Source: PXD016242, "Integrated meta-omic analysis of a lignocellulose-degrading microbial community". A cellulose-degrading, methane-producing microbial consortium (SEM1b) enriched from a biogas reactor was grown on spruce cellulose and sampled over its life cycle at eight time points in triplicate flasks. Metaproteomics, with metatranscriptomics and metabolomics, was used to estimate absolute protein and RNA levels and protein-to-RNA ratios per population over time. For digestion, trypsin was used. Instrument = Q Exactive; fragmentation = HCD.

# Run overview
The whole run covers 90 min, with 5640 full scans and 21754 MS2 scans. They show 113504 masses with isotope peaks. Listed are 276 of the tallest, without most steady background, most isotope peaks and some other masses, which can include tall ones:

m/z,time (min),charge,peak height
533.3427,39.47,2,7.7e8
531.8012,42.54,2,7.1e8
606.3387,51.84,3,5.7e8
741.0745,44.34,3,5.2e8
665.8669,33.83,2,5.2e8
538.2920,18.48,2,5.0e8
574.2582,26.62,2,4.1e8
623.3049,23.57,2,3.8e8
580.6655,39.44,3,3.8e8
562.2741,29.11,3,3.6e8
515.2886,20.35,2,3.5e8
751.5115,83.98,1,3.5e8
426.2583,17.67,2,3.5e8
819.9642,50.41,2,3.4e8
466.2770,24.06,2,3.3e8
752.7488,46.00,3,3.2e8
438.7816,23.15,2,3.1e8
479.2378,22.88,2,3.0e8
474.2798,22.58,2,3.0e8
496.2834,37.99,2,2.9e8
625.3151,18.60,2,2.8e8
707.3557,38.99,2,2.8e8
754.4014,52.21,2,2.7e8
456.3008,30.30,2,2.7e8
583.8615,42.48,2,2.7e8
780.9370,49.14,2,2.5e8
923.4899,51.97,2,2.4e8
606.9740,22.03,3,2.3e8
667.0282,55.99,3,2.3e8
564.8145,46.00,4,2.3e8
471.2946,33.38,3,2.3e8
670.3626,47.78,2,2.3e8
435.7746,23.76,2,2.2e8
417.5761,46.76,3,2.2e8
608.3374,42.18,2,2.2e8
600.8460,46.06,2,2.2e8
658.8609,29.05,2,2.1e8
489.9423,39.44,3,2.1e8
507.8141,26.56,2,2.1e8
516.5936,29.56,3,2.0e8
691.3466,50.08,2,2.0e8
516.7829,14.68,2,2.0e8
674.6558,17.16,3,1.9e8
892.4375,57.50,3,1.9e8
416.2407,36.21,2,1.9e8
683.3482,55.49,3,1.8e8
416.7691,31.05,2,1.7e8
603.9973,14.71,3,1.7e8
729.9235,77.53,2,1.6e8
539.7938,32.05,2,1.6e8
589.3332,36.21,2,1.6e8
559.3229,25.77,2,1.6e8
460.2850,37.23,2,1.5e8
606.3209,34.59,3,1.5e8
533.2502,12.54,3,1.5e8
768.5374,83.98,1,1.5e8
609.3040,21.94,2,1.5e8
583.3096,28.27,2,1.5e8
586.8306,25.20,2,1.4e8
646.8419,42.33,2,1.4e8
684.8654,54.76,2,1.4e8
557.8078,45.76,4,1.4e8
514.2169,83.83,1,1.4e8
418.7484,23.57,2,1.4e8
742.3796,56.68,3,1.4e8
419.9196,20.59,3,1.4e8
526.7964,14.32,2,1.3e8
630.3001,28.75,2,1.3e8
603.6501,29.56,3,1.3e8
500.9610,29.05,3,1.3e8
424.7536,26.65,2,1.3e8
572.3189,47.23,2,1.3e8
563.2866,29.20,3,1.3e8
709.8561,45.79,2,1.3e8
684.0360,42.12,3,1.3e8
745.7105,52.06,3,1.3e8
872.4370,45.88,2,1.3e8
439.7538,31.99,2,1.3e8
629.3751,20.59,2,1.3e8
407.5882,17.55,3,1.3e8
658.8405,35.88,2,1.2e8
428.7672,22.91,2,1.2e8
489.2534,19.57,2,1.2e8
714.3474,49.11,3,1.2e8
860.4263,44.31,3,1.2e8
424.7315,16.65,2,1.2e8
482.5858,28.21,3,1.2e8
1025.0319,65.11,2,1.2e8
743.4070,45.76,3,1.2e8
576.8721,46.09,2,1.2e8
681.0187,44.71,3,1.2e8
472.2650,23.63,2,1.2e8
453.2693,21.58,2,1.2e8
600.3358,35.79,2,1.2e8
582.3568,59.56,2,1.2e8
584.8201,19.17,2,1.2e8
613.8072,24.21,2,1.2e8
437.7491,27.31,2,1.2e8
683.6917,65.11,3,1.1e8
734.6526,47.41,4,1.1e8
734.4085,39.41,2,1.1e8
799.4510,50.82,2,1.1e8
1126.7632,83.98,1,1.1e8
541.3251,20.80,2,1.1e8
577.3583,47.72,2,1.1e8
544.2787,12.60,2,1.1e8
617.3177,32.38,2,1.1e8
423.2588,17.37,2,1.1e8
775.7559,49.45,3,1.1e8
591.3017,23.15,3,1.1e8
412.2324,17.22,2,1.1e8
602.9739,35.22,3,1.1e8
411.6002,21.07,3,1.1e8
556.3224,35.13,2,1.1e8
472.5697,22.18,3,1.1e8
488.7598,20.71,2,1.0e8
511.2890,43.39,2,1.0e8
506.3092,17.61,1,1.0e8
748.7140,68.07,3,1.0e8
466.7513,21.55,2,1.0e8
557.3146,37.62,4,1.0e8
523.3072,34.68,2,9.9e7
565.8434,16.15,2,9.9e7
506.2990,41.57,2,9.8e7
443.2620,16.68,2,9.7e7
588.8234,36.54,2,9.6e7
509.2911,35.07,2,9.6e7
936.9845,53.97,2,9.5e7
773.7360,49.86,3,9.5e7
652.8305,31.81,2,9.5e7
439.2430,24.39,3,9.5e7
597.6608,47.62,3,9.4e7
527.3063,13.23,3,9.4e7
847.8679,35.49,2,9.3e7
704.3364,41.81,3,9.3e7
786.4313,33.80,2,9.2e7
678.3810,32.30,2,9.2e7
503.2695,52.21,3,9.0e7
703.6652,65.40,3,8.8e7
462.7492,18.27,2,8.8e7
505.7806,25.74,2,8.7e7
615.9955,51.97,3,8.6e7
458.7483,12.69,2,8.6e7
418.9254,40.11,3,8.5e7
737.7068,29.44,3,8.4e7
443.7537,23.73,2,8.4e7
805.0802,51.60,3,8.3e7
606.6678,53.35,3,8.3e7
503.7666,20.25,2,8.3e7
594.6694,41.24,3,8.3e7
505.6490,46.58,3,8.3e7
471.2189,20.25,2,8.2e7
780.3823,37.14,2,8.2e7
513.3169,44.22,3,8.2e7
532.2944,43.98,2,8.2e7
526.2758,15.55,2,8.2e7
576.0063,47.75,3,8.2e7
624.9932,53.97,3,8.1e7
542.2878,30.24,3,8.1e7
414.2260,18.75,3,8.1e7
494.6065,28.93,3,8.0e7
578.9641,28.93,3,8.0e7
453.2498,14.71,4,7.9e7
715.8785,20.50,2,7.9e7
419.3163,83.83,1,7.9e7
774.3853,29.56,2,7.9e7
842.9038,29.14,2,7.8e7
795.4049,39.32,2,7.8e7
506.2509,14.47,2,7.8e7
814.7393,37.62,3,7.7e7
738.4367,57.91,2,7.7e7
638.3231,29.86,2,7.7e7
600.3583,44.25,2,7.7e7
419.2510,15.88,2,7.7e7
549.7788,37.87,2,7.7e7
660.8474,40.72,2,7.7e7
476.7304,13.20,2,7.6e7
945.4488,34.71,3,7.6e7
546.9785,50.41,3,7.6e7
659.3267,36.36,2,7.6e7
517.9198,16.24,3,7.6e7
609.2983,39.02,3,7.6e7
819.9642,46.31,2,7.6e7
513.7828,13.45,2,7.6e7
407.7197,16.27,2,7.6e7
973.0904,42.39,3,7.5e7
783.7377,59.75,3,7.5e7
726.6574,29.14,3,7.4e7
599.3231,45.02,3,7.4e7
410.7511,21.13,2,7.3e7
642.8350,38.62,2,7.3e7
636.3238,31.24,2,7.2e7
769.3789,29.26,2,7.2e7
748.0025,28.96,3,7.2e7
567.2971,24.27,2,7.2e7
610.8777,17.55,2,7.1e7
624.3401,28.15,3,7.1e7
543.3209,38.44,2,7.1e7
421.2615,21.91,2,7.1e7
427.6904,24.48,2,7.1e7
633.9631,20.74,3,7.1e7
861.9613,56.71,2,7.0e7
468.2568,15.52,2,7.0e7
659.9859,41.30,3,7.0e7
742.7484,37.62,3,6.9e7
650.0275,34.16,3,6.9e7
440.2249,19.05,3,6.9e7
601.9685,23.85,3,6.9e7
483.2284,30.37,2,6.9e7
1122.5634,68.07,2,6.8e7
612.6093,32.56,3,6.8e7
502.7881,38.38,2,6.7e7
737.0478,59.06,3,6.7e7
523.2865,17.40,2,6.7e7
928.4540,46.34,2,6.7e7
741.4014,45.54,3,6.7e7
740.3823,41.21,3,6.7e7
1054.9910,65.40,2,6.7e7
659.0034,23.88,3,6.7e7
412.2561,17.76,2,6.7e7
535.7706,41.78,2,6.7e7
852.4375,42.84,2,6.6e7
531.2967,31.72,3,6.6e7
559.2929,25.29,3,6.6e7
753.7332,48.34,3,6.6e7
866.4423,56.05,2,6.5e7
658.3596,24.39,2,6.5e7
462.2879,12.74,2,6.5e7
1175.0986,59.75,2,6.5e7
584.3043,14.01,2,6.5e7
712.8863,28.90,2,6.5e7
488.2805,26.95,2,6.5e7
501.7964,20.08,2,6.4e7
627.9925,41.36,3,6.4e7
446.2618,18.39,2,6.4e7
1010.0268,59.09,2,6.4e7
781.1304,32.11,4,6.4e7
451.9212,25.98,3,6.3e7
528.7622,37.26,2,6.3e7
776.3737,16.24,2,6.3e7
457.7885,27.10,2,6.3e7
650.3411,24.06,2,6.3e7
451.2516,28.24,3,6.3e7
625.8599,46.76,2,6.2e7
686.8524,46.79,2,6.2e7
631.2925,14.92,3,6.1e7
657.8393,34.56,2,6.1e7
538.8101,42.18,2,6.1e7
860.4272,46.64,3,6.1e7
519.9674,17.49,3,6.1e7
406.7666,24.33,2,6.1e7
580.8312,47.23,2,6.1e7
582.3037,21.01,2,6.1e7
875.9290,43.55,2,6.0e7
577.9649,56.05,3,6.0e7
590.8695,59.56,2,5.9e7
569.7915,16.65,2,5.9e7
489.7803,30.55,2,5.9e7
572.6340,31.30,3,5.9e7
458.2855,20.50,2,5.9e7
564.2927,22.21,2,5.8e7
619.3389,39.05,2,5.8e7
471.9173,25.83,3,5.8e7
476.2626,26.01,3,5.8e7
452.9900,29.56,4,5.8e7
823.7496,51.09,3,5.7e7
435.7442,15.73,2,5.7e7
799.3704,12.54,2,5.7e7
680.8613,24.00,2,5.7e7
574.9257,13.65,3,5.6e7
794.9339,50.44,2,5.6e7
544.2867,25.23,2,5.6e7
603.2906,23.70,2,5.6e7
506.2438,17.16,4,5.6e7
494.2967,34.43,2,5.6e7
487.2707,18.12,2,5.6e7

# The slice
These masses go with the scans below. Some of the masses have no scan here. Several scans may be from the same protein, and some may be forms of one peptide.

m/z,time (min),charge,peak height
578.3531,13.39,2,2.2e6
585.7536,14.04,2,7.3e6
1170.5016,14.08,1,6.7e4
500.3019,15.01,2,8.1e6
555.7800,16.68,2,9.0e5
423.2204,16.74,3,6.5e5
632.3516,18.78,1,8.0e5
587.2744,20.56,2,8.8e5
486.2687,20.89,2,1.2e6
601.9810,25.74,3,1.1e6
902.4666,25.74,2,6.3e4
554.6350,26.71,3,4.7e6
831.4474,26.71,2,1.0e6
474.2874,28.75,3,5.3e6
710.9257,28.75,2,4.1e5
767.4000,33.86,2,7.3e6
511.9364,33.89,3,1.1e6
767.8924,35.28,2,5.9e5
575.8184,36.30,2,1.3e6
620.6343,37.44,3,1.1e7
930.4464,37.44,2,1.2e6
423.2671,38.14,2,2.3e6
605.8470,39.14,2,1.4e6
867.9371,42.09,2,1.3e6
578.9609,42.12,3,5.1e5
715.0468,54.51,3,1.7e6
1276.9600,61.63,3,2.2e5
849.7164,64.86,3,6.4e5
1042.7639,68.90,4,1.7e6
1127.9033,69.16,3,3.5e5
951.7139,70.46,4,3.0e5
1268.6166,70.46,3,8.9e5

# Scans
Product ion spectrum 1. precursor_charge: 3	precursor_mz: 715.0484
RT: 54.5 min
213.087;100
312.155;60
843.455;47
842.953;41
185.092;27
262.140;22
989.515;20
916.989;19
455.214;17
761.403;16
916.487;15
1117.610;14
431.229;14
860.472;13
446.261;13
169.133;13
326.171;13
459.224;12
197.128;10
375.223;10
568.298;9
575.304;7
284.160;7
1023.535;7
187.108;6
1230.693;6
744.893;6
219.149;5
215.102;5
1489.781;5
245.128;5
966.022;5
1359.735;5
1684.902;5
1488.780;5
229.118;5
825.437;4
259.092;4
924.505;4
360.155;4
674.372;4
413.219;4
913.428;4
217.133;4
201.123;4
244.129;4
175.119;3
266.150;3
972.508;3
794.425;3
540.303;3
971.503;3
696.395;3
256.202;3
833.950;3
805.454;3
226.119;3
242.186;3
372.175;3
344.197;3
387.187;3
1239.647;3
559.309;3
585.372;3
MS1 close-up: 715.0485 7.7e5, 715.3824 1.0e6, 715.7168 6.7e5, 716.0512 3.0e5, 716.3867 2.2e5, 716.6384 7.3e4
Annotated peaks: 169.133 = int(PV-CO), 185.092 = a2, 187.108 = int(VS), 197.128 = int(PV), 201.123 = int(VE-CO), 213.087 = b2, 215.102 = int(DV), 217.133 = int(FP-CO), 229.118 = int(VE), 242.186 = int(LK), 244.129 = y2-H2O, 245.128 = int(FP), 259.092 = int(EE), 262.140 = y2, 284.160 = a3, 312.155 = b3, 326.171 = int(PVE), 344.197 = int(VFP), 372.175 = int(EEL), 375.223 = y3, 387.187 = int(SVEA), 431.229 = a4, 446.261 = y4, 455.214 = int(PVEE), 459.224 = b4, 559.309 = y10++, 568.298 = int(PVEEL), 575.304 = y5, 674.372 = y6, 696.395 = int(PVEELK), 744.893 = y13++, 761.403 = y7, 794.425 = y14++, 833.950 = y15-H2O++, 842.953 = y15++, 843.455 = y15++ isotope, 860.472 = y8, 913.428 = b8, 916.487 = y16++, 916.989 = y16++ isotope, 966.022 = y17++, 971.503 = y9-H2O, 972.508 = y9-H2O isotope, 989.515 = y9, 1023.535 = y18++, 1117.610 = y10, 1230.693 = y11, 1359.735 = y12, 1488.780 = y13, 1489.781 = y13 isotope, 1684.902 = y15
Peptide call: PDVFPVEELKEVSVEALDK (prob. 0.99)
From: Aminotransferase, class I (COPRO5265_0556, B5Y814, Coprothermobacter proteolyticus)

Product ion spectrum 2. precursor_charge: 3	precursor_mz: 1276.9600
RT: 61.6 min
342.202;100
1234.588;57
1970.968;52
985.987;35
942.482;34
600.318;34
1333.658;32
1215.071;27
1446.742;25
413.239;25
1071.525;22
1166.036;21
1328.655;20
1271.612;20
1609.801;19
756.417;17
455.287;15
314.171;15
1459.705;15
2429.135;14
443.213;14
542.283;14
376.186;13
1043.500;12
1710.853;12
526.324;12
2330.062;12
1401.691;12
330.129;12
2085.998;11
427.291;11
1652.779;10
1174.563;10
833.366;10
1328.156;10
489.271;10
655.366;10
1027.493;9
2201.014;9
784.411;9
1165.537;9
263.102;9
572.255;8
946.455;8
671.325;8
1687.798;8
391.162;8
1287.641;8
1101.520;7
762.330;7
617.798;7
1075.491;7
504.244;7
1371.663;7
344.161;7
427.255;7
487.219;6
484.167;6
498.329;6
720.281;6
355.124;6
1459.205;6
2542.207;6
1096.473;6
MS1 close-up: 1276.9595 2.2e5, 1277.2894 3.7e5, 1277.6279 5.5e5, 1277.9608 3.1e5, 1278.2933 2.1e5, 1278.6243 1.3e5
Annotated peaks: nothing assigned
Peptide call: unidentified

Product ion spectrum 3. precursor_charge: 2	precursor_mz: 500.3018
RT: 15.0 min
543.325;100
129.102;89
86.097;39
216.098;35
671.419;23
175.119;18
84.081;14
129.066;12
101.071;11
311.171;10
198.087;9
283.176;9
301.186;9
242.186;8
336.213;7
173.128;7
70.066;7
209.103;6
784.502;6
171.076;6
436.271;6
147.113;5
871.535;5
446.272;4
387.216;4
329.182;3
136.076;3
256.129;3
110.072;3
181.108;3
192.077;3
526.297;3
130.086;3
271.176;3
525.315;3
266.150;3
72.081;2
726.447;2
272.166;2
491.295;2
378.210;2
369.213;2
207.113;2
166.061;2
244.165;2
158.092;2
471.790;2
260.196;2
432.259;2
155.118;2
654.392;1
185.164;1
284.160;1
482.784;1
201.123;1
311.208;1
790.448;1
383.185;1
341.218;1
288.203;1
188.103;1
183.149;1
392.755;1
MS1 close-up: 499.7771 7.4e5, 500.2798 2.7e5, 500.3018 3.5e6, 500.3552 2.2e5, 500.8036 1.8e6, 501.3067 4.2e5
Annotated peaks: 70.066 = imm(P), 84.081 = imm(K-NH3), 86.097 = imm(L/I), 101.071 = a2, 129.066 = b2, 158.092 = y1-NH3, 173.128 = int(SL-CO), 175.119 = y1, 188.103 = a3, 198.087 = b3-H2O, 201.123 = int(SL), 216.098 = b3, 242.186 = int(LK), 256.129 = int(PSA), 271.176 = y2-NH3, 272.166 = y5++, 288.203 = y2, 301.186 = a4, 311.171 = b4-H2O, 329.182 = b4, 336.213 = y6++, 369.213 = int(PSAI), 392.755 = y7++, 436.271 = y8++, 446.272 = y4, 471.790 = y9++, 491.295 = parent-H2O++, 525.315 = y5-H2O, 526.297 = y5-NH3, 543.325 = y5, 654.392 = y6-NH3, 671.419 = y6, 784.502 = y7, 871.535 = y8
Peptide call: GASLKPSAIR (prob. 0.99)
From: Aminotransferase, class I (COPRO5265_0556, B5Y814, Coprothermobacter proteolyticus)

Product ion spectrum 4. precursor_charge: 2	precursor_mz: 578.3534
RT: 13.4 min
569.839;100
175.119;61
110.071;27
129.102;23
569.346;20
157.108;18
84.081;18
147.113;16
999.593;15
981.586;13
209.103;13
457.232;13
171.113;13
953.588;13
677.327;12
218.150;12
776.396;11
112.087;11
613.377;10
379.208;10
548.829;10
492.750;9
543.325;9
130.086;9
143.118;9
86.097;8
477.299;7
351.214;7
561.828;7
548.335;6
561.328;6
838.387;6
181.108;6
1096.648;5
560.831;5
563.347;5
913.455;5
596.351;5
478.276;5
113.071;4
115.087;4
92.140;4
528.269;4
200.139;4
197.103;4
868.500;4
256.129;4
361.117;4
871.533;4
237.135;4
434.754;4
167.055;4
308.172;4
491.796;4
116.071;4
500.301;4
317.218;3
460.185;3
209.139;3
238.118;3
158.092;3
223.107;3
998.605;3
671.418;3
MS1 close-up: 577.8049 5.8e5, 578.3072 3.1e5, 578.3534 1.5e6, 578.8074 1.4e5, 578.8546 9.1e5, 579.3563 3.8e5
Against scan 3, this peptide measures about 156.10 Da heavier. Shared peaks include scan 3's y1, y5, y6 and y8.
Annotated peaks: 84.081 = imm(K-NH3), 86.097 = imm(L/I), 112.087 = imm(R-NH3), 157.108 = y1-H2O, 158.092 = y1-NH3, 175.119 = y1, 197.103 = b2-NH3, 238.118 = int(PSA-H2O), 256.129 = int(PSA), 434.754 = b9++, 500.301 = y10++, 543.325 = y5, 569.346 = parent-H2O++, 569.839 = parent-NH3++, 596.351 = b6-NH3, 613.377 = b6, 671.418 = y6, 868.500 = b9, 871.533 = y8, 953.588 = a10, 981.586 = b10, 999.593 = y10
Peptide call: RGASLKPSAIR (prob. 0.99)
From: Aminotransferase, class I (COPRO5265_0556, B5Y814, Coprothermobacter proteolyticus)
Looks chimeric with: VAAHVAC[Carbamidomethyl]EVAK [z=2] - 147.113 = y1, 171.113 = b2, 218.150 = y2, 317.218 = y3, 379.208 = b4, 478.276 = b5, 677.327 = y6, 776.396 = y7, 838.387 = b8, 913.455 = y8

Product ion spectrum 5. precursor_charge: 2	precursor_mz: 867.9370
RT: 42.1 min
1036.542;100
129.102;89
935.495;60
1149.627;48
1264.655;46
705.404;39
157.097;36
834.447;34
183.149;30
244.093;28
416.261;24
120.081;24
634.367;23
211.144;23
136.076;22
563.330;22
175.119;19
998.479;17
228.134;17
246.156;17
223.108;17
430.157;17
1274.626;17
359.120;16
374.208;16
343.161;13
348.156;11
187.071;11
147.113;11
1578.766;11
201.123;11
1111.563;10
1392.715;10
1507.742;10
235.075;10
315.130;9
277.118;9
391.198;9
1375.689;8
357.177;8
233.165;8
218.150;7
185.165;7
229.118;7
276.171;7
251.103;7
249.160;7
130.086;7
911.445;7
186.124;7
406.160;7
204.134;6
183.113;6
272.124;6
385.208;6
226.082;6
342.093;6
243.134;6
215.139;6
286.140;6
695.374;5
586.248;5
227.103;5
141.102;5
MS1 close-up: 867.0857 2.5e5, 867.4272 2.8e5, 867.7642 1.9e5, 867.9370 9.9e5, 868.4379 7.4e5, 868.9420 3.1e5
Annotated peaks: 129.102 = y1-H2O, 130.086 = y1-NH3, 136.076 = imm(Y), 147.113 = y1, 186.124 = y2-H2O, 204.134 = y2, 223.108 = a2, 251.103 = b2, 348.156 = b3, 695.374 = y6, 911.445 = y8, 998.479 = y9, 1111.563 = y10, 1274.626 = y11
Peptide call: SYPIYISTDYSQIGK (prob. 0.90)
From: 3-dehydroquinate synthase (aroB, A3DDJ2, Acetivibrio thermocellus)

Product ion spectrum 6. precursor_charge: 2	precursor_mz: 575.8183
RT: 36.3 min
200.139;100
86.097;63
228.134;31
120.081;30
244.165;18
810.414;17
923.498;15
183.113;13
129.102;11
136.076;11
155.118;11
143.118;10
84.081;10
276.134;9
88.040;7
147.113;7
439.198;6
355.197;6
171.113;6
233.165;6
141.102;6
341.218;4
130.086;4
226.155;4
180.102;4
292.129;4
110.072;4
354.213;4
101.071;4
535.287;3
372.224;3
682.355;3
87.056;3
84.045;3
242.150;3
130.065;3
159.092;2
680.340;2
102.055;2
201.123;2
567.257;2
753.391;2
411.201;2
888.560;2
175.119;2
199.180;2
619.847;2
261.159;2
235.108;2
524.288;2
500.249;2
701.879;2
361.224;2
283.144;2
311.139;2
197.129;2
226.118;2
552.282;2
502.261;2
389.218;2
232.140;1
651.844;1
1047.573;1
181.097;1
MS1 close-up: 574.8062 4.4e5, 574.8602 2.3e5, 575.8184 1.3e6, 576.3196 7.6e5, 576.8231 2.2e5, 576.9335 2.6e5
Annotated peaks: 84.045 = imm(Q-NH3), 84.081 = imm(K-NH3), 86.097 = imm(L/I), 87.056 = a1, 101.071 = imm(Q), 120.081 = imm(F), 129.102 = y1-H2O, 130.086 = y1-NH3, 136.076 = imm(Y), 143.118 = int(IG-CO), 147.113 = y1, 171.113 = int(IG), 200.139 = a2, 226.118 = int(QP), 226.155 = y2-H2O, 228.134 = b2, 242.150 = int(IGA), 244.165 = y2, 276.134 = int(GAF), 283.144 = int(FY-CO), 292.129 = int(YQ), 311.139 = int(FY), 341.218 = b3, 354.213 = y3-H2O, 355.197 = y3-NH3, 372.224 = y3, 389.218 = int(IGAF), 439.198 = int(FYQ), 535.287 = y4, 682.355 = y5, 753.391 = y6, 810.414 = y7, 923.498 = y8
Peptide call: NIIGAFYQPK (prob. 0.99)
From: 3-dehydroquinate synthase (aroB, A3DDJ2, Acetivibrio thermocellus)

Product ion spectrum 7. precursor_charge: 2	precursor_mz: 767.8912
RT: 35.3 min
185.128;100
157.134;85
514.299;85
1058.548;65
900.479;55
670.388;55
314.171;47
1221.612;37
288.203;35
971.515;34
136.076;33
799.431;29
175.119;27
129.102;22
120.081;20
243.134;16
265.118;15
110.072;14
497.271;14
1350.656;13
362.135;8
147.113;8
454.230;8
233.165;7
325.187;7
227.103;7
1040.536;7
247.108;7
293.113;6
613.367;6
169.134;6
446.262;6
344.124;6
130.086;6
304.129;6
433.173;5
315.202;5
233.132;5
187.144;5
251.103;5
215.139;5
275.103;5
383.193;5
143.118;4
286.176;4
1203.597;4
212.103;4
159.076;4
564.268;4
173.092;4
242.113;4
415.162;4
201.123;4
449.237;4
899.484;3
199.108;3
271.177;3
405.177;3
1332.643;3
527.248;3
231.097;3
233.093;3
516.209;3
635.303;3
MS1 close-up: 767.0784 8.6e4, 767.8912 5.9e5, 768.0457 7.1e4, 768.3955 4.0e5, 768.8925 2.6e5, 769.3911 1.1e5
Annotated peaks: 136.076 = imm(Y), 157.134 = a2, 159.076 = int(SA), 173.092 = int(AT), 175.119 = y1, 185.128 = b2, 199.108 = int(PE-CO), 215.139 = int(LQ[Deamidated]-CO), 227.103 = int(PE), 231.097 = int(TE), 233.093 = int(YS-H2O), 243.134 = int(LQ[Deamidated]), 251.103 = int(YS), 265.118 = int(Q[Deamidated]Y-CO), 271.177 = y2-NH3, 286.176 = a3, 288.203 = y2, 293.113 = int(Q[Deamidated]Y), 314.171 = b3, 383.193 = int(EGVP), 497.271 = y4-NH3, 514.299 = y4, 564.268 = b5, 613.367 = y5, 635.303 = b6, 670.388 = y6, 799.431 = y7, 900.479 = y8, 971.515 = y9, 1040.536 = y10-H2O, 1058.548 = y10, 1203.597 = y11-H2O, 1221.612 = y11, 1332.643 = y12-H2O, 1350.656 = y12
Peptide call: ALQ[Deamidated]YSATEGVPELR (prob. 0.99)
From: Aminotransferase, class I (COPRO5265_0556, B5Y814, Coprothermobacter proteolyticus)

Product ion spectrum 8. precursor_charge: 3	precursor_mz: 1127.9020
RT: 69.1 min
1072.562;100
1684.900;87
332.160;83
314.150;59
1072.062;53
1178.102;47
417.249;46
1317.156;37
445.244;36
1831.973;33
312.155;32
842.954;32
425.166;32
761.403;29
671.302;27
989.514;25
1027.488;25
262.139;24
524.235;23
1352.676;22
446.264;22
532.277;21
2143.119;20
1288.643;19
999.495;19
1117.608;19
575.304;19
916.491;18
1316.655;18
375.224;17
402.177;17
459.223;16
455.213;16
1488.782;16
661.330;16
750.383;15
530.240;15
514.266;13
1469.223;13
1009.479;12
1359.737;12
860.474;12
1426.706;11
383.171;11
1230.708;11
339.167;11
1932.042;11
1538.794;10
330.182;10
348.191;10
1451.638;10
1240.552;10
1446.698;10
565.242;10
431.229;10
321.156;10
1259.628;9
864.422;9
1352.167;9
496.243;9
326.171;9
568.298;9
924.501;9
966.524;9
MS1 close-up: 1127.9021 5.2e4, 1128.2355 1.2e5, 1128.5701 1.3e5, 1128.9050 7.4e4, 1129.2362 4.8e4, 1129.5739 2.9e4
Against scan 1, this peptide measures about 1238.56 Da heavier. Recurring here: scan 1's y8, y9, y10, y12, y13, y15, y15++ and y16++. Shifted by that mass: scan 1's b2 to 1451.638 (b14 here).
Annotated peaks: 262.139 = y2, 312.155 = int(PDV), 314.150 = b3-H2O, 326.171 = int(PVE), 330.182 = int(SFI-H2O), 332.160 = b3, 348.191 = int(SFI), 375.224 = y3, 417.249 = a4, 425.166 = int(PDPD), 445.244 = b4, 446.264 = y4, 455.213 = int(PVEE), 459.223 = int(PDVF), 514.266 = b5-H2O, 524.235 = int(PDPDV), 532.277 = b5, 568.298 = int(PVEEL), 575.304 = y5, 661.330 = b6-H2O, 671.302 = int(PDPDVF), 750.383 = b7, 761.403 = y7, 842.954 = y15++, 860.474 = y8, 864.422 = b9, 916.491 = y16++, 989.514 = y9, 999.495 = a10, 1009.479 = b10-H2O, 1027.488 = b10, 1072.062 = y19++, 1072.562 = y19++ isotope, 1117.608 = y10, 1178.102 = y21++, 1259.628 = y22++, 1316.655 = y24++, 1317.156 = y24++ isotope, 1352.167 = y25++, 1352.676 = y25++ isotope, 1359.737 = y12, 1451.638 = b14, 1469.223 = y27++, 1488.782 = y13, 1684.900 = y15, 1831.973 = y16, 2143.119 = y19
Peptide call: PSFISFAGGYPDPDVFPVEELKEVSVEALDK (prob. 0.99)
From: Aminotransferase, class I (COPRO5265_0556, B5Y814, Coprothermobacter proteolyticus)

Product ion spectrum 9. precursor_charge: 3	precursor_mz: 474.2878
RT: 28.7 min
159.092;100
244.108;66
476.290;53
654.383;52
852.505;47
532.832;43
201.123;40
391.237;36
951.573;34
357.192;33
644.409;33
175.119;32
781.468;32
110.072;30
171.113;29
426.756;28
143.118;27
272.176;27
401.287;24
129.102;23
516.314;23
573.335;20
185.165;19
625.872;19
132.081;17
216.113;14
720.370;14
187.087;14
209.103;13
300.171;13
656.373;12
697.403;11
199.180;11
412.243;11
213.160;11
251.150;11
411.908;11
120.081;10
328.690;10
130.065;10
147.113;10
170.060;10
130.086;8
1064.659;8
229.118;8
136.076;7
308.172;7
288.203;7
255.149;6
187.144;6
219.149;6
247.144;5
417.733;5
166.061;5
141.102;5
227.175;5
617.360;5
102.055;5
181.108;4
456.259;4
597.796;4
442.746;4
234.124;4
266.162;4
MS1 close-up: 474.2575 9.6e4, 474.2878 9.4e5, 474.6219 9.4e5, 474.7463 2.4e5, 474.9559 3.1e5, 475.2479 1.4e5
Annotated peaks: 110.072 = imm(H), 143.118 = a2, 159.092 = imm(W), 171.113 = b2, 175.119 = y1, 181.108 = int(AH-CO), 185.165 = int(IV-CO), 199.180 = int(II-CO), 201.123 = int(DI-CO), 209.103 = int(AH), 213.160 = int(IV), 216.113 = int(GW-CO), 227.175 = int(II), 229.118 = int(DI), 244.108 = int(GW), 266.162 = int(HK), 272.176 = int(WI-CO), 288.203 = y2, 300.171 = int(WI), 308.172 = int(VAH), 357.192 = b3, 391.237 = y6++, 401.287 = y3, 426.756 = y7++, 456.259 = int(GWIV), 476.290 = y8++, 516.314 = y4, 532.832 = y9++, 617.360 = y10-NH3++, 625.872 = y10++, 644.409 = y5, 654.383 = y11++, 781.468 = y6, 852.505 = y7, 951.573 = y8, 1064.659 = y9
Peptide call: LGWIVAHKDIIR (prob. 0.99)
From: Aminotransferase, class I (COPRO5265_0556, B5Y814, Coprothermobacter proteolyticus)

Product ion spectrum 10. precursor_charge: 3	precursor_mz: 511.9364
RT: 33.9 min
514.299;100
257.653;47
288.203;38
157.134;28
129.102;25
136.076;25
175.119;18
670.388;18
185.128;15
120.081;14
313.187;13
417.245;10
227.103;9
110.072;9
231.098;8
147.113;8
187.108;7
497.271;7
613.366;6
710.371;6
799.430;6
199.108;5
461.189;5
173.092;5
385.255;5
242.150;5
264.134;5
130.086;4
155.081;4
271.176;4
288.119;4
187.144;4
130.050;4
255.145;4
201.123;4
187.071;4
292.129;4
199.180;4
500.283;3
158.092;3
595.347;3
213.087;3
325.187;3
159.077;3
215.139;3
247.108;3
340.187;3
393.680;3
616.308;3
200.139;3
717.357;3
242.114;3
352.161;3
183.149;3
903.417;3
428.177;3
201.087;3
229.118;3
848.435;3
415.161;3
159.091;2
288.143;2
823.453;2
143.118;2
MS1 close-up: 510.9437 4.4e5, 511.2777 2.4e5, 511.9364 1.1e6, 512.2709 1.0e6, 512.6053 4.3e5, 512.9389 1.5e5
Against scan 7, this peptide measures about 0.98 Da lighter. The peaks in common include scan 7's b2, y1, y2, y4, y5, y6 and y7. Shifted by that mass: that scan's b3 to 313.187.
Annotated peaks: 136.076 = imm(Y), 155.081 = int(AT-H2O), 157.134 = a2, 158.092 = y1-NH3, 159.077 = int(SA), 173.092 = int(AT), 175.119 = y1, 185.128 = b2, 187.071 = int(EG), 199.108 = int(PE-CO), 213.087 = int(TE-H2O), 227.103 = int(PE), 231.098 = int(TE), 242.150 = int(LQ), 257.653 = y4++, 264.134 = int(QY-CO), 271.176 = y2-NH3, 288.119 = int(TEG), 288.203 = y2, 292.129 = int(QY), 313.187 = b3, 340.187 = int(PEL), 417.245 = y3, 497.271 = y4-NH3, 514.299 = y4, 613.366 = y5, 616.308 = b6-H2O, 670.388 = y6, 717.357 = b7-H2O, 799.430 = y7, 903.417 = b9-H2O
Peptide call: ALQYSATEGVPELR (prob. 0.99)
From: Aminotransferase, class I (COPRO5265_0556, B5Y814, Coprothermobacter proteolyticus)

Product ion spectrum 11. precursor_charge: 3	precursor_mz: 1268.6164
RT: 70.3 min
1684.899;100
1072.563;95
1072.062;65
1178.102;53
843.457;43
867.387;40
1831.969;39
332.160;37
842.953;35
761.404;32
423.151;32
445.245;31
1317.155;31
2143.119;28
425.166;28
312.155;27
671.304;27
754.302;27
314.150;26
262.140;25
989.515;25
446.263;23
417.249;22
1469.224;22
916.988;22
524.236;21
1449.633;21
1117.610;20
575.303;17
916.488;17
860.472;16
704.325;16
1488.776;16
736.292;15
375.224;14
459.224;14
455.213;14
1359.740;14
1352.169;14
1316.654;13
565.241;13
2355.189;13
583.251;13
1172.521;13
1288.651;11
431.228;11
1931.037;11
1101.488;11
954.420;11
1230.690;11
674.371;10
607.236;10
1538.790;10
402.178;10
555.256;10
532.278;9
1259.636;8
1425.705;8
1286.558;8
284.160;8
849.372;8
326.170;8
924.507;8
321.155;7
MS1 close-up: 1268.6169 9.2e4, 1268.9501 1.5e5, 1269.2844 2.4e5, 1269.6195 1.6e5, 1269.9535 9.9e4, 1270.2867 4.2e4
Compared with scan 8, the neutral mass is about 422.14 Da heavier. The peaks in common include scan 8's y16++, y19, y19++, y21++, y22++, y24++, y25++ and y27++. Shifted by that mass: scan 8's b3 to 754.302 (b7 here), b4 to 867.387 (b8 here), b5 to 954.420 (b9 here), b7 to 1172.521 (b11 here), b9 to 1286.558 (b13 here).
Annotated peaks: 262.140 = y2, 312.155 = int(PDV), 314.150 = int(PSF-H2O), 326.170 = int(PVE), 332.160 = int(PSF), 375.224 = y3, 423.151 = b4, 425.166 = int(PDPD), 445.245 = int(PSFI), 446.263 = y4, 455.213 = int(PVEE), 459.224 = int(PDVF), 524.236 = int(PDPDV), 532.278 = int(PSFIS), 575.303 = y5, 607.236 = b6, 671.304 = int(PDPDVF), 674.371 = y6, 736.292 = b7-H2O, 754.302 = b7, 761.404 = y7, 842.953 = y15++, 843.457 = y15++ isotope, 849.372 = b8-H2O, 860.472 = y8, 867.387 = b8, 916.488 = y16++, 916.988 = y16++ isotope, 954.420 = b9, 989.515 = y9, 1072.062 = y19++, 1072.563 = y19++ isotope, 1101.488 = b10, 1117.610 = y10, 1172.521 = b11, 1178.102 = y21++, 1230.690 = y11, 1259.636 = y22++, 1286.558 = b13, 1316.654 = y24++, 1317.155 = y24++ isotope, 1352.169 = y25++, 1359.740 = y12, 1425.705 = y26++, 1449.633 = b14, 1469.224 = y27++, 1488.776 = y13, 1684.899 = y15, 1831.969 = y16, 1931.037 = y17, 2143.119 = y19, 2355.189 = y21
Peptide call: YSGDPSFISFAGGYPDPDVFPVEELKEVSVEALDK (prob. 0.99)
From: Aminotransferase, class I (COPRO5265_0556, B5Y814, Coprothermobacter proteolyticus)

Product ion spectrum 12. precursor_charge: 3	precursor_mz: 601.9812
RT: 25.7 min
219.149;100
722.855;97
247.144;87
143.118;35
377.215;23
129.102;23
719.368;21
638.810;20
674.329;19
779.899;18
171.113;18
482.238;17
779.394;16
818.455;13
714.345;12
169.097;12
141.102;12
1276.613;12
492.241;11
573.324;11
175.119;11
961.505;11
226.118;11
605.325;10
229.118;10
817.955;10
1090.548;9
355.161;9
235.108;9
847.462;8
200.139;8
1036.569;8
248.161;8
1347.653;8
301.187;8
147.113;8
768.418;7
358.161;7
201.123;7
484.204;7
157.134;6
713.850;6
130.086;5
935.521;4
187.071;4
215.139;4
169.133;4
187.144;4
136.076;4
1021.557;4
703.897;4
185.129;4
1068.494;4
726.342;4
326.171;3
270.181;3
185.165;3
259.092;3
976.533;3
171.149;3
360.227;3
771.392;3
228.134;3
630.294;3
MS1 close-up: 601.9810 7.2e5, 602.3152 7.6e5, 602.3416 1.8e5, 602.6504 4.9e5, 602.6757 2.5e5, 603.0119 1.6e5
Annotated peaks: 141.102 = int(PA-CO), 169.097 = int(PA), 175.119 = y1, 187.071 = int(GE), 200.139 = int(NL-CO), 201.123 = int(LD-CO), 219.149 = a2, 226.118 = int(PAG), 228.134 = int(NL), 229.118 = int(LD), 247.144 = b2, 259.092 = int(EE), 355.161 = int(PAGE), 360.227 = b3, 377.215 = y3, 482.238 = y13+++, 484.204 = int(PAGEE), 492.241 = y4, 605.325 = y5, 630.294 = y11-NH3++, 638.810 = y11++, 674.329 = y12++, 713.850 = y13-H2O++, 714.345 = y13-NH3++, 719.368 = y6, 722.855 = y13++, 779.394 = y14++, 779.899 = y14++ isotope, 847.462 = y7, 961.505 = y8, 1090.548 = y9, 1276.613 = y11, 1347.653 = y12
Peptide call: FVIPAGEENKNLDTTR (prob. 0.99)
From: 3-dehydroquinate synthase (aroB, A3DDJ2, Acetivibrio thermocellus)

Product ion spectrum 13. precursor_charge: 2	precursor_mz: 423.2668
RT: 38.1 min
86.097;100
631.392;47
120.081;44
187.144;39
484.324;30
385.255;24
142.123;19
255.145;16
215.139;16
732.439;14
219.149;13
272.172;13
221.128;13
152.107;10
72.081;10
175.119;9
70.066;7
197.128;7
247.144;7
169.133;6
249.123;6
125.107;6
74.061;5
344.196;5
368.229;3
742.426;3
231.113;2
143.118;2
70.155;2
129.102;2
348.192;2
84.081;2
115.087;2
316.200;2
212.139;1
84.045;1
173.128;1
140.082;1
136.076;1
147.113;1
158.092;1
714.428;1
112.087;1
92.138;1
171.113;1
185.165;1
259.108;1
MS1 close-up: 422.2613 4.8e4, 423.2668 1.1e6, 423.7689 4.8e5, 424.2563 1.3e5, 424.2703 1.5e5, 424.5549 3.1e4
Annotated peaks: 70.066 = imm(P), 72.081 = imm(V), 74.061 = imm(T), 86.097 = imm(L/I), 112.087 = imm(R-NH3), 120.081 = imm(F), 158.092 = y1-NH3, 175.119 = y1, 187.144 = a2, 197.128 = b2-H2O, 215.139 = b2, 219.149 = int(FV-CO), 221.128 = int(TF-CO), 231.113 = int(TF-H2O), 247.144 = int(FV), 249.123 = int(TF), 255.145 = y2-NH3, 272.172 = y2, 316.200 = y5++, 344.196 = b3-H2O, 348.192 = int(TFV), 368.229 = y3-NH3, 385.255 = y3, 484.324 = y4, 631.392 = y5, 714.428 = y6-H2O, 732.439 = y6
Peptide call: LTFVLPR (prob. 0.99)
From: 3-dehydroquinate synthase (aroB, A3DDJ2, Acetivibrio thermocellus)

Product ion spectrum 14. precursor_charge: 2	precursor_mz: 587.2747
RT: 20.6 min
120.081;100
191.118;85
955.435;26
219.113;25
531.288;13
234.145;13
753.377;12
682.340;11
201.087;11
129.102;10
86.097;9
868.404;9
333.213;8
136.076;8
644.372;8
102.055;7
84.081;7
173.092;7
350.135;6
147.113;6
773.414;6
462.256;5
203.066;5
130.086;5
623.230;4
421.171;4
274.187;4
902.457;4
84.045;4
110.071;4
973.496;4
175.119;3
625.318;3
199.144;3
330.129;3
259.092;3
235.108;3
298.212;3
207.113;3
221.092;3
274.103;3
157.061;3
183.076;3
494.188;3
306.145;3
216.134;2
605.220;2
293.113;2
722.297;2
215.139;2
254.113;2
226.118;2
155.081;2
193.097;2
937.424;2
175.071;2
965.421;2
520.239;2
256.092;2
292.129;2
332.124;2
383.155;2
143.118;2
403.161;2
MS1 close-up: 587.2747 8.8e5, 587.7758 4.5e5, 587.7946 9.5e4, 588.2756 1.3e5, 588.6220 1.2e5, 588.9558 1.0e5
Annotated peaks: 84.045 = imm(E-H2O), 84.081 = imm(K-NH3), 102.055 = imm(E), 120.081 = imm(F), 129.102 = y1-H2O, 130.086 = y1-NH3, 136.076 = imm(Y), 147.113 = y1, 175.071 = int(SD-CO), 191.118 = a2, 193.097 = int(GY-CO), 203.066 = int(SD), 207.113 = int(FS-CO), 216.134 = y2-H2O, 219.113 = b2, 221.092 = int(GY), 234.145 = y2, 235.108 = int(FS), 256.092 = int(SDA-H2O), 274.103 = int(SDA), 292.129 = int(AGY), 293.113 = int(YE), 306.145 = b3, 332.124 = int(FSD-H2O), 333.213 = y3, 350.135 = int(FSD), 403.161 = b4-H2O, 421.171 = b4, 462.256 = y4, 625.318 = y5, 682.340 = y6, 753.377 = y7, 868.404 = y8, 937.424 = y9-H2O, 955.435 = y9
Peptide call: AFSDAGYEVSK (prob. 0.99)
From: 3-dehydroquinate synthase (aroB, A3DDJ2, Acetivibrio thermocellus)

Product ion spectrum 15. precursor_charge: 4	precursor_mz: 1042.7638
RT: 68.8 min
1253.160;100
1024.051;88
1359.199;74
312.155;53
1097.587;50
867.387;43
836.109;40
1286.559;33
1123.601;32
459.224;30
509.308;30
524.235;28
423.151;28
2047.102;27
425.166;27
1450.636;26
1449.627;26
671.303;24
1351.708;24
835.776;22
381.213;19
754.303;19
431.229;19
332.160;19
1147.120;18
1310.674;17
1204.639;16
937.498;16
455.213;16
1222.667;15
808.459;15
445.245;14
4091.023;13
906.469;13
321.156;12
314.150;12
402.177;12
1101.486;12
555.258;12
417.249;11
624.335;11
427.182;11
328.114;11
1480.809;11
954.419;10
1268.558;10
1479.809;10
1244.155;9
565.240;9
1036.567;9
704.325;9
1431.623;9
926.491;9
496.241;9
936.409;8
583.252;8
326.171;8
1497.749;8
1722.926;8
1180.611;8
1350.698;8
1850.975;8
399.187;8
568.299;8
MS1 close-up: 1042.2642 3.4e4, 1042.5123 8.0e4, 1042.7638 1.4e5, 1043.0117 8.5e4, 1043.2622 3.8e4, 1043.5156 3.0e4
Annotated peaks: 312.155 = int(PDV), 314.150 = int(PSF-H2O), 326.171 = int(PVE), 328.114 = int(DPD), 332.160 = int(PSF), 381.213 = y3, 423.151 = b4, 425.166 = int(PDPD), 427.182 = int(DPDV), 445.245 = int(PSFI), 455.213 = int(PVEE), 459.224 = int(PDVF), 509.308 = y4, 524.235 = int(PDPDV), 568.299 = int(PVEEL), 624.335 = y5, 671.303 = int(PDPDVF), 754.303 = b7, 808.459 = y7, 835.776 = y22+++, 836.109 = y22+++ isotope, 867.387 = b8, 906.469 = y24+++, 936.409 = b9-H2O, 937.498 = y8, 954.419 = b9, 1024.051 = y18++, 1036.567 = y9, 1097.587 = y19++, 1101.486 = b10, 1123.601 = y10, 1147.120 = y20++, 1204.639 = y21++, 1222.667 = y11, 1244.155 = y22-H2O++, 1253.160 = y22++, 1268.558 = b13-H2O, 1286.559 = b13, 1310.674 = y23++, 1350.698 = y24-NH3++, 1351.708 = y12, 1359.199 = y24++, 1431.623 = b14-H2O, 1449.627 = b14, 1450.636 = b14 isotope, 1479.809 = y13, 1480.809 = y13 isotope, 1497.749 = y27++, 1850.975 = y16, 2047.102 = y18
Peptide call: YSGDPSFISFAGGYPDPDVFPVEELKEVSVEALDKYAK isolated at M+2 (prob. 0.99)
From: Aminotransferase, class I (COPRO5265_0556, B5Y814, Coprothermobacter proteolyticus)

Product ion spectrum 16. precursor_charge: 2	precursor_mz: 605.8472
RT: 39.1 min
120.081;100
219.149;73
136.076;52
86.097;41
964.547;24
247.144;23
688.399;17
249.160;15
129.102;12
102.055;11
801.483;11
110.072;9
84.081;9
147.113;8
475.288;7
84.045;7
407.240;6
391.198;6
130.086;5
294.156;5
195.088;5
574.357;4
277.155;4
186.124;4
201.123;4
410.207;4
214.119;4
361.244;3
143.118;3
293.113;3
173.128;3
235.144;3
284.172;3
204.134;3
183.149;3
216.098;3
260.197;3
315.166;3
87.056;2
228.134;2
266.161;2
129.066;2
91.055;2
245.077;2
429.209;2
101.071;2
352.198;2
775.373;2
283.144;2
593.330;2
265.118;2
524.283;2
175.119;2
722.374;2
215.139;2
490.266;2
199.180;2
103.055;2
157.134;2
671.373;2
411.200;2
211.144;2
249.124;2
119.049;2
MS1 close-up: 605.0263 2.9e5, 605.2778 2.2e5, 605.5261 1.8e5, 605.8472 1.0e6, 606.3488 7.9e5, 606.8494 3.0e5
Annotated peaks: 84.081 = imm(K-NH3), 86.097 = imm(L/I), 87.056 = imm(N), 120.081 = imm(F), 129.102 = y1-H2O, 130.086 = y1-NH3, 136.076 = imm(Y), 147.113 = y1, 186.124 = int(NV-CO), 214.119 = int(NV), 215.139 = int(TL), 216.098 = int(NT), 219.149 = a2, 228.134 = int(IN), 247.144 = b2, 249.160 = int(YI-CO), 260.197 = y2, 277.155 = int(YI), 315.166 = int(VNT), 361.244 = y3, 391.198 = int(YIN), 410.207 = b3, 429.209 = int(NVNT), 475.288 = y4, 490.266 = int(VYIN), 574.357 = y5, 671.373 = y6-NH3, 688.399 = y6, 801.483 = y7, 964.547 = y8
Peptide call: FVYINVNTLK (prob. 0.99)
From: 3-dehydroquinate synthase (aroB, A3DDJ2, Acetivibrio thermocellus)

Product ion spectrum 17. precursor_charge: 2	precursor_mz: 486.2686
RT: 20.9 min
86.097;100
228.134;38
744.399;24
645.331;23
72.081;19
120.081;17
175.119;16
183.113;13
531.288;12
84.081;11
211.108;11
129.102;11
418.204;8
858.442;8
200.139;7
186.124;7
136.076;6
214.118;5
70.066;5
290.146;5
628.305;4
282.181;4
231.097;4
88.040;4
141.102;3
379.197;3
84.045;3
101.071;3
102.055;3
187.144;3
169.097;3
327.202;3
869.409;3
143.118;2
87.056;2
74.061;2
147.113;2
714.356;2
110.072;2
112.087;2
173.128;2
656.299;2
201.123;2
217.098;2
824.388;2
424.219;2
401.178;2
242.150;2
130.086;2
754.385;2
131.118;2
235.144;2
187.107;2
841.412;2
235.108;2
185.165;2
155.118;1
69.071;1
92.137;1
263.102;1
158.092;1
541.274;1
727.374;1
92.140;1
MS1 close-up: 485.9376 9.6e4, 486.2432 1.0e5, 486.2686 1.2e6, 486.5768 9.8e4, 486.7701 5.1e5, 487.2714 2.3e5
Annotated peaks: 72.081 = imm(V), 84.045 = imm(Q-NH3), 86.097 = imm(L/I), 87.056 = imm(N), 88.040 = imm(D), 101.071 = imm(Q), 112.087 = imm(R-NH3), 158.092 = y1-NH3, 175.119 = y1, 186.124 = int(NV-CO), 200.139 = a2, 211.108 = b2-NH3, 214.118 = int(NV), 228.134 = b2, 242.150 = int(LQ), 290.146 = y2, 327.202 = b3, 401.178 = y3-NH3, 418.204 = y3, 424.219 = b4-NH3, 531.288 = y4, 628.305 = y5-NH3, 645.331 = y5, 727.374 = y6-NH3, 744.399 = y6, 841.412 = y7-NH3, 858.442 = y7
Peptide call: LNVNLQDR (prob. 0.99)
From: 3-dehydroquinate synthase (aroB, A3DDJ2, Acetivibrio thermocellus)

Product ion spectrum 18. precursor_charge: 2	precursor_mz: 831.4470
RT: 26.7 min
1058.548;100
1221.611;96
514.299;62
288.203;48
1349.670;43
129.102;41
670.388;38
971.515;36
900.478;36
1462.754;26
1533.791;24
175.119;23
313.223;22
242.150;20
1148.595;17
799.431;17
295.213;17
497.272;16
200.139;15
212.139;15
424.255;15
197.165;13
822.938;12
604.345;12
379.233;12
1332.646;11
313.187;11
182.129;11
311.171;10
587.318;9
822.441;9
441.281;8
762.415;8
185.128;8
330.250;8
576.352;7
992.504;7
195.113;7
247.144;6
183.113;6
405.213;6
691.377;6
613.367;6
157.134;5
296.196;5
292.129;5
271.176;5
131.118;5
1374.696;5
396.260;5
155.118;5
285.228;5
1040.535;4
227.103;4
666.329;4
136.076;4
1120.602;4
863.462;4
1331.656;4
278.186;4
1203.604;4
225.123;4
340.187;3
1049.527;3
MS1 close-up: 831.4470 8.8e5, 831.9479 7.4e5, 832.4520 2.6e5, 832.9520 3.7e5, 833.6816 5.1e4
Against scan 10, this peptide measures about 128.09 Da heavier. Shared peaks include that scan's y1, y2, y4, y5, y6 and y7. Moved by the same mass: that scan's b2 to 313.223 (b3 here), b3 to 441.281 (b4 here).
Annotated peaks: 136.076 = imm(Y), 157.134 = int(AL-CO), 175.119 = y1, 182.129 = b2-H2O, 183.113 = b2-NH3, 185.128 = int(AL), 200.139 = b2, 227.103 = int(PE), 242.150 = int(LQ), 271.176 = y2-NH3, 285.228 = a3, 288.203 = y2, 292.129 = int(QY), 295.213 = b3-H2O, 296.196 = b3-NH3, 313.187 = int(ALQ), 313.223 = b3, 340.187 = int(PEL), 405.213 = int(LQY), 424.255 = b4-NH3, 441.281 = b4, 497.272 = y4-NH3, 514.299 = y4, 576.352 = a5, 587.318 = b5-NH3, 604.345 = b5, 613.367 = y5, 666.329 = y12-H2O++, 670.388 = y6, 691.377 = b6, 762.415 = b7, 799.431 = y7, 822.441 = parent-H2O++, 822.938 = parent-NH3++, 863.462 = b8, 900.478 = y8, 971.515 = y9, 992.504 = b9, 1040.535 = y10-H2O, 1049.527 = b10, 1058.548 = y10, 1120.602 = a11, 1148.595 = b11, 1203.604 = y11-H2O, 1221.611 = y11, 1331.656 = y12-H2O, 1332.646 = y12-NH3, 1349.670 = y12, 1374.696 = b13, 1462.754 = y13, 1533.791 = y14
Peptide call: KALQYSATEGVPELR (prob. 0.99)
From: Aminotransferase, class I (COPRO5265_0556, B5Y814, Coprothermobacter proteolyticus)

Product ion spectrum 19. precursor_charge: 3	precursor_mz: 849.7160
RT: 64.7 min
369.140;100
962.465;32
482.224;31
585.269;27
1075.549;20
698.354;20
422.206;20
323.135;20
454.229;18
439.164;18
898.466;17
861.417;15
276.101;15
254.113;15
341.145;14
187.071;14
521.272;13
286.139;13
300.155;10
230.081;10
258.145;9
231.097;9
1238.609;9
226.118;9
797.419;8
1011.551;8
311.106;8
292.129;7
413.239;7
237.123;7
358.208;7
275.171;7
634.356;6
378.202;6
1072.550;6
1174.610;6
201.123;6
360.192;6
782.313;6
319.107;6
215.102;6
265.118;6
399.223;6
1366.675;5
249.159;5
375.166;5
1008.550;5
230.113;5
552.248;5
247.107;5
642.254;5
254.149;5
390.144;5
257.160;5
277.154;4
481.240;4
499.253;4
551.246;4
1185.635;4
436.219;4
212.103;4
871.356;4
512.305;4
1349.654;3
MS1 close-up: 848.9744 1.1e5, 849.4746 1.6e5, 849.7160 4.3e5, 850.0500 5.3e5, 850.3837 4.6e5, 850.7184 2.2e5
Annotated peaks: 187.071 = int(AD), 212.103 = int(TGA-H2O), 226.118 = a3, 230.113 = int(TGA), 237.123 = int(TY-CO), 247.107 = int(TY-H2O), 249.159 = int(YI-CO), 254.113 = b3, 257.160 = y2-H2O, 258.145 = y2-NH3, 265.118 = int(TY), 275.171 = y2, 276.101 = int(M[Oxidation]Q), 277.154 = int(YI), 292.129 = int(QY), 300.155 = int(ADL), 311.106 = int(YM[Oxidation]), 319.107 = int(C[Carbamidomethyl]TG), 341.145 = a4, 358.208 = y3-CH4SO, 360.192 = int(YIT-H2O), 369.140 = b4, 378.202 = int(YIT), 390.144 = int(C[Carbamidomethyl]TGA), 422.206 = y3, 439.164 = int(YM[Oxidation]Q), 454.229 = a5, 482.224 = b5, 521.272 = y4-CH4SO, 552.248 = int(M[Oxidation]QYI), 585.269 = y4, 634.356 = y5-CH4SO, 642.254 = b6, 698.354 = y5, 782.313 = b8-H2O, 797.419 = y6-CH4SO, 861.417 = y6, 871.356 = b9, 898.466 = y7-CH4SO, 962.465 = y7, 1011.551 = y8-CH4SO, 1075.549 = y8, 1174.610 = y9-CH4SO, 1238.609 = y9, 1349.654 = y10-NH3, 1366.675 = y10
Peptide call: [Gln->pyro-Glu]-QAADLC[Carbamidomethyl]TGAYM[Oxidation]QYITYLYM[Oxidation]QK (prob. 0.99)
From: Aminotransferase, class I (COPRO5265_0556, B5Y814, Coprothermobacter proteolyticus)

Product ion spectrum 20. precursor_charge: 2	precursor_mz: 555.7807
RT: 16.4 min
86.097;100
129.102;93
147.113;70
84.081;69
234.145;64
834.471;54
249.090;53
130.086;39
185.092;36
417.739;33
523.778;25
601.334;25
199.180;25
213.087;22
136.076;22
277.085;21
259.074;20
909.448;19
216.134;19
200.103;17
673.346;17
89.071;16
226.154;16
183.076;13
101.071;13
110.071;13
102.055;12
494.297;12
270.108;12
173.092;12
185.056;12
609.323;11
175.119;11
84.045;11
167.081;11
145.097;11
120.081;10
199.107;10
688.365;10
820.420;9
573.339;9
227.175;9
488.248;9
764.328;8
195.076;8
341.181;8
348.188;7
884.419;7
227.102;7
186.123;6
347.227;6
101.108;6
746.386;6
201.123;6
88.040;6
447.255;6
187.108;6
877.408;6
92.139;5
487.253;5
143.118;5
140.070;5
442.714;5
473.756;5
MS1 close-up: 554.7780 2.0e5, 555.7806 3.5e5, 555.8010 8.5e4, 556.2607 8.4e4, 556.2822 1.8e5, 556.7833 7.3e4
Annotated peaks: 84.045 = imm(E-H2O), 84.081 = imm(K-NH3), 86.097 = imm(L/I), 88.040 = imm(D), 101.108 = imm(K), 102.055 = imm(E), 120.081 = imm(F), 129.102 = y1-H2O, 130.086 = y1-NH3, 147.113 = y1, 199.107 = int(EP-CO), 201.123 = int(IS), 213.087 = b2-CH4SO, 216.134 = y2-H2O, 226.154 = int(PK), 227.102 = int(EP), 234.145 = y2, 249.090 = a2, 259.074 = b2-H2O, 277.085 = b2, 341.181 = int(PKD), 347.227 = y3, 417.739 = y7++, 488.248 = int(PKDF), 494.297 = y4, 523.778 = parent-CH4SO++, 601.334 = int(PKDFI), 609.323 = y5, 688.365 = int(PKDFIS), 764.328 = b6, 834.471 = y7, 877.408 = b7
Peptide call: M[Oxidation]EPKDFISK (prob. 0.99)
From: Aminotransferase, class I (COPRO5265_0556, B5Y814, Coprothermobacter proteolyticus)

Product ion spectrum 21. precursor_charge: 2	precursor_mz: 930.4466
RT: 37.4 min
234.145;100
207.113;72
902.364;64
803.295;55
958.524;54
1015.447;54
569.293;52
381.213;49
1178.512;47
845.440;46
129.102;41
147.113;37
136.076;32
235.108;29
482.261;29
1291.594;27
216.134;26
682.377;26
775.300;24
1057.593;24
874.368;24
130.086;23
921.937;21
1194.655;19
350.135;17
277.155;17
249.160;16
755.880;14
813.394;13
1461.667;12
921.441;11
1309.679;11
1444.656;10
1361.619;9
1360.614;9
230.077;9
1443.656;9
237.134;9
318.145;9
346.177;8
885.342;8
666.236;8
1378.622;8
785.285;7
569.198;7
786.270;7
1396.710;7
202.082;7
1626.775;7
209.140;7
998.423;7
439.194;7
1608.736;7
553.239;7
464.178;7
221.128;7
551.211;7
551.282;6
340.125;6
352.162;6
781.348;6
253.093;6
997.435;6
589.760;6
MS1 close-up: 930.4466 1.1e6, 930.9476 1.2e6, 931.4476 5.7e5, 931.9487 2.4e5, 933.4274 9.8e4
Annotated peaks: 129.102 = y1-H2O, 130.086 = y1-NH3, 136.076 = imm(Y), 147.113 = y1, 202.082 = int(NS), 207.113 = a2, 209.140 = int(HV-CO), 216.134 = y2-H2O, 230.077 = int(DN), 234.145 = y2, 235.108 = b2, 237.134 = int(HV), 249.160 = int(IY-CO), 253.093 = int(DH), 277.155 = int(IY), 340.125 = int(SDH), 350.135 = b3, 352.162 = int(DHV), 381.213 = y3, 439.194 = int(SDHV), 464.178 = b4, 482.261 = y4, 551.211 = b5, 551.282 = y5-H2O, 569.293 = y5, 589.760 = b10++, 666.236 = b6, 682.377 = y6, 755.880 = y13++, 775.300 = a7, 785.285 = b7-H2O, 786.270 = b7-NH3, 803.295 = b7, 813.394 = y14++, 845.440 = y7, 874.368 = a8, 885.342 = b8-NH3, 902.364 = b8, 921.441 = parent-H2O++, 921.937 = parent-NH3++, 958.524 = y8, 997.435 = b9-H2O, 998.423 = b9-NH3, 1015.447 = b9, 1057.593 = y9, 1178.512 = b10, 1194.655 = y10, 1291.594 = b11, 1309.679 = y11, 1360.614 = b12-H2O, 1361.619 = b12-H2O isotope, 1378.622 = b12, 1396.710 = y12, 1461.667 = b13-H2O, 1608.736 = b14-H2O
Peptide call: SFDNSDHVIYLSTFSK (prob. 0.99)
From: Aminotransferase, class I (COPRO5265_0556, B5Y814, Coprothermobacter proteolyticus)

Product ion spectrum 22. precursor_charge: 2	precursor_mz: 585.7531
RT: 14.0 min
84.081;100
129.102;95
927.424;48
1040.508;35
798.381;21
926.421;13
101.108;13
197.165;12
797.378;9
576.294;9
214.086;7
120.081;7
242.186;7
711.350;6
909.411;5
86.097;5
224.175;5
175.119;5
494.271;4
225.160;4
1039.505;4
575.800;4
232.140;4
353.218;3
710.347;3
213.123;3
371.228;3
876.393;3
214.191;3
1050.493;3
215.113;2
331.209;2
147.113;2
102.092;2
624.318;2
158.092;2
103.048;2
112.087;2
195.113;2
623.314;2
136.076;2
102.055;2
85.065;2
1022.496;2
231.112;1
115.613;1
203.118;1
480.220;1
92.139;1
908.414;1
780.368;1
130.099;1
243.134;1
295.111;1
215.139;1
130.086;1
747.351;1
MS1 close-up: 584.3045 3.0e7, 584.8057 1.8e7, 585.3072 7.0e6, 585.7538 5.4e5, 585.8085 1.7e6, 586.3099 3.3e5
Annotated peaks: 84.081 = imm(K-NH3), 101.108 = imm(K), 102.055 = imm(E), 120.081 = imm(F), 129.102 = y1-H2O, 130.086 = y1-NH3, 147.113 = y1, 231.112 = b2-CH4SO, 295.111 = b2, 747.351 = y6, 876.393 = y7
Peptide call: FM[Oxidation]EEEENVK (prob. 0.90)
From: Aminotransferase, class I (COPRO5265_0556, B5Y814, Coprothermobacter proteolyticus)
Looks chimeric with: KLESSEYVGR [z=2] - 175.119 = y1, 232.140 = y2, 242.186 = b2, 331.209 = y3, 371.228 = b3, 494.271 = y4, 623.314 = y5, 710.347 = y6, 797.378 = y7, 926.421 = y8, 1039.505 = y9

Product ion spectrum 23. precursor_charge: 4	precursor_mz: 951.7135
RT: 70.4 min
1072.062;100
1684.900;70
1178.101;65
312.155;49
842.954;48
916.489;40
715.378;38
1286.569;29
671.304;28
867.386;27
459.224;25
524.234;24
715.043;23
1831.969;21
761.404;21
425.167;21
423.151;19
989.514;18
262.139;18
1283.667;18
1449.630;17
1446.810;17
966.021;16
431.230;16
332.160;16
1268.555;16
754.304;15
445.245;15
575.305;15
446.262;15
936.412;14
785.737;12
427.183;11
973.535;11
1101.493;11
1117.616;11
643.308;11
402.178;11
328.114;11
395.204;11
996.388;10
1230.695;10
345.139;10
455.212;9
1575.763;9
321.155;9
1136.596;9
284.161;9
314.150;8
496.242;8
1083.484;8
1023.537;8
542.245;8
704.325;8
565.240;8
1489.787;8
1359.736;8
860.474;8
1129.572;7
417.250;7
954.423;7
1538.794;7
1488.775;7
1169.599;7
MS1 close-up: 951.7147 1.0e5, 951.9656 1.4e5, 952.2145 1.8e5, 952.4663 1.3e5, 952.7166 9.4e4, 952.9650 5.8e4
Same neutral mass as scan 11, at another charge and at about the same time. Shared peaks include scan 11's y12, y13, y15, y15++, y16, y16++, y19++ and y21++.
Annotated peaks: 262.139 = y2, 312.155 = int(PDV), 314.150 = int(PSF-H2O), 328.114 = int(DPD), 332.160 = int(PSF), 423.151 = b4, 425.167 = int(PDPD), 427.183 = int(DPDV), 445.245 = int(PSFI), 446.262 = y4, 455.212 = int(PVEE), 459.224 = int(PDVF), 524.234 = int(PDPDV), 575.305 = y5, 671.304 = int(PDPDVF), 715.043 = y19+++, 715.378 = y19+++ isotope, 754.304 = b7, 761.404 = y7, 785.737 = y21+++, 842.954 = y15++, 860.474 = y8, 867.386 = b8, 916.489 = y16++, 936.412 = b9-H2O, 954.423 = b9, 966.021 = y17++, 989.514 = y9, 1023.537 = y18++, 1072.062 = y19++, 1083.484 = b10-H2O, 1101.493 = b10, 1117.616 = y10, 1129.572 = y20++, 1178.101 = y21++, 1230.695 = y11, 1268.555 = b13-H2O, 1286.569 = b13, 1359.736 = y12, 1449.630 = b14, 1488.775 = y13, 1489.787 = y13 isotope, 1684.900 = y15, 1831.969 = y16
Peptide call: YSGDPSFISFAGGYPDPDVFPVEELKEVSVEALDK (prob. 0.99)
From: Aminotransferase, class I (COPRO5265_0556, B5Y814, Coprothermobacter proteolyticus)

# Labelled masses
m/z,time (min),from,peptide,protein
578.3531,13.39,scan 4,RGASLKPSAIR,"Aminotransferase, class I (B5Y814)"
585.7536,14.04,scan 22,FM[Oxidation]EEEENVK,"Aminotransferase, class I (B5Y814)"
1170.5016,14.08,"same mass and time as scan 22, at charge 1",FM[Oxidation]EEEENVK,"Aminotransferase, class I (B5Y814)"
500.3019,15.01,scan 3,GASLKPSAIR,"Aminotransferase, class I (B5Y814)"
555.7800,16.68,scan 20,M[Oxidation]EPKDFISK,"Aminotransferase, class I (B5Y814)"
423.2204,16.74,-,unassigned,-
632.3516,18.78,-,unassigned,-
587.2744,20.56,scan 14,AFSDAGYEVSK,aroB
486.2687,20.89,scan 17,LNVNLQDR,aroB
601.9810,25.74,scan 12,FVIPAGEENKNLDTTR,aroB
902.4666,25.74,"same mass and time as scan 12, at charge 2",FVIPAGEENKNLDTTR,aroB
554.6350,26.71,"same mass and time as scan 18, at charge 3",KALQYSATEGVPELR,"Aminotransferase, class I (B5Y814)"
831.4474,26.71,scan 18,KALQYSATEGVPELR,"Aminotransferase, class I (B5Y814)"
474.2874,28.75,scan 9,LGWIVAHKDIIR,"Aminotransferase, class I (B5Y814)"
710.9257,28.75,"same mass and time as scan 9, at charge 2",LGWIVAHKDIIR,"Aminotransferase, class I (B5Y814)"
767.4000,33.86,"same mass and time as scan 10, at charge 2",ALQYSATEGVPELR,"Aminotransferase, class I (B5Y814)"
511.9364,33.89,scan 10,ALQYSATEGVPELR,"Aminotransferase, class I (B5Y814)"
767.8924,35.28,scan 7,ALQ[Deamidated]YSATEGVPELR,"Aminotransferase, class I (B5Y814)"
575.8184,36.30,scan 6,NIIGAFYQPK,aroB
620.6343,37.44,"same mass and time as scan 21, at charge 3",SFDNSDHVIYLSTFSK,"Aminotransferase, class I (B5Y814)"
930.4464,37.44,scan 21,SFDNSDHVIYLSTFSK,"Aminotransferase, class I (B5Y814)"
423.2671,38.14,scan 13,LTFVLPR,aroB
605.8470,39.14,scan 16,FVYINVNTLK,aroB
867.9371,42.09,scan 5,SYPIYISTDYSQIGK,aroB
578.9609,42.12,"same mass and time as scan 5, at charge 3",SYPIYISTDYSQIGK,aroB
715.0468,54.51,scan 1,PDVFPVEELKEVSVEALDK,"Aminotransferase, class I (B5Y814)"
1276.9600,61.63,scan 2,unassigned,-
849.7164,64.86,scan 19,[Gln->pyro-Glu]-QAADLC[Carbamidomethyl]TGAYM[Oxidation]QYITYLYM[Oxidation]QK,"Aminotransferase, class I (B5Y814)"
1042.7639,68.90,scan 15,YSGDPSFISFAGGYPDPDVFPVEELKEVSVEALDKYAK isolated at M+2,"Aminotransferase, class I (B5Y814)"
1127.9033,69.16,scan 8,PSFISFAGGYPDPDVFPVEELKEVSVEALDK,"Aminotransferase, class I (B5Y814)"
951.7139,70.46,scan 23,YSGDPSFISFAGGYPDPDVFPVEELKEVSVEALDK,"Aminotransferase, class I (B5Y814)"
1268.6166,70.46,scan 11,YSGDPSFISFAGGYPDPDVFPVEELKEVSVEALDK,"Aminotransferase, class I (B5Y814)"

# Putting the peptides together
- Scans 1, 3, 4, 7, 8, 9, 10, 11, 15, 18, 19, 20, 21, 22 and 23: 13 peptides of Aminotransferase, class I (COPRO5265_0556, B5Y814, Coprothermobacter proteolyticus). These scans cover residues 1-20, 25-77, 83-91, 229-244, 252-263 and 270-290 of its 406 residues.
- Scans 5, 6, 12, 13, 14, 16 and 17: 7 peptides of 3-dehydroquinate synthase (aroB, A3DDJ2, Acetivibrio thermocellus). These scans cover residues 4-26, 56-82, 152-171 and 328-334 of its 360 residues.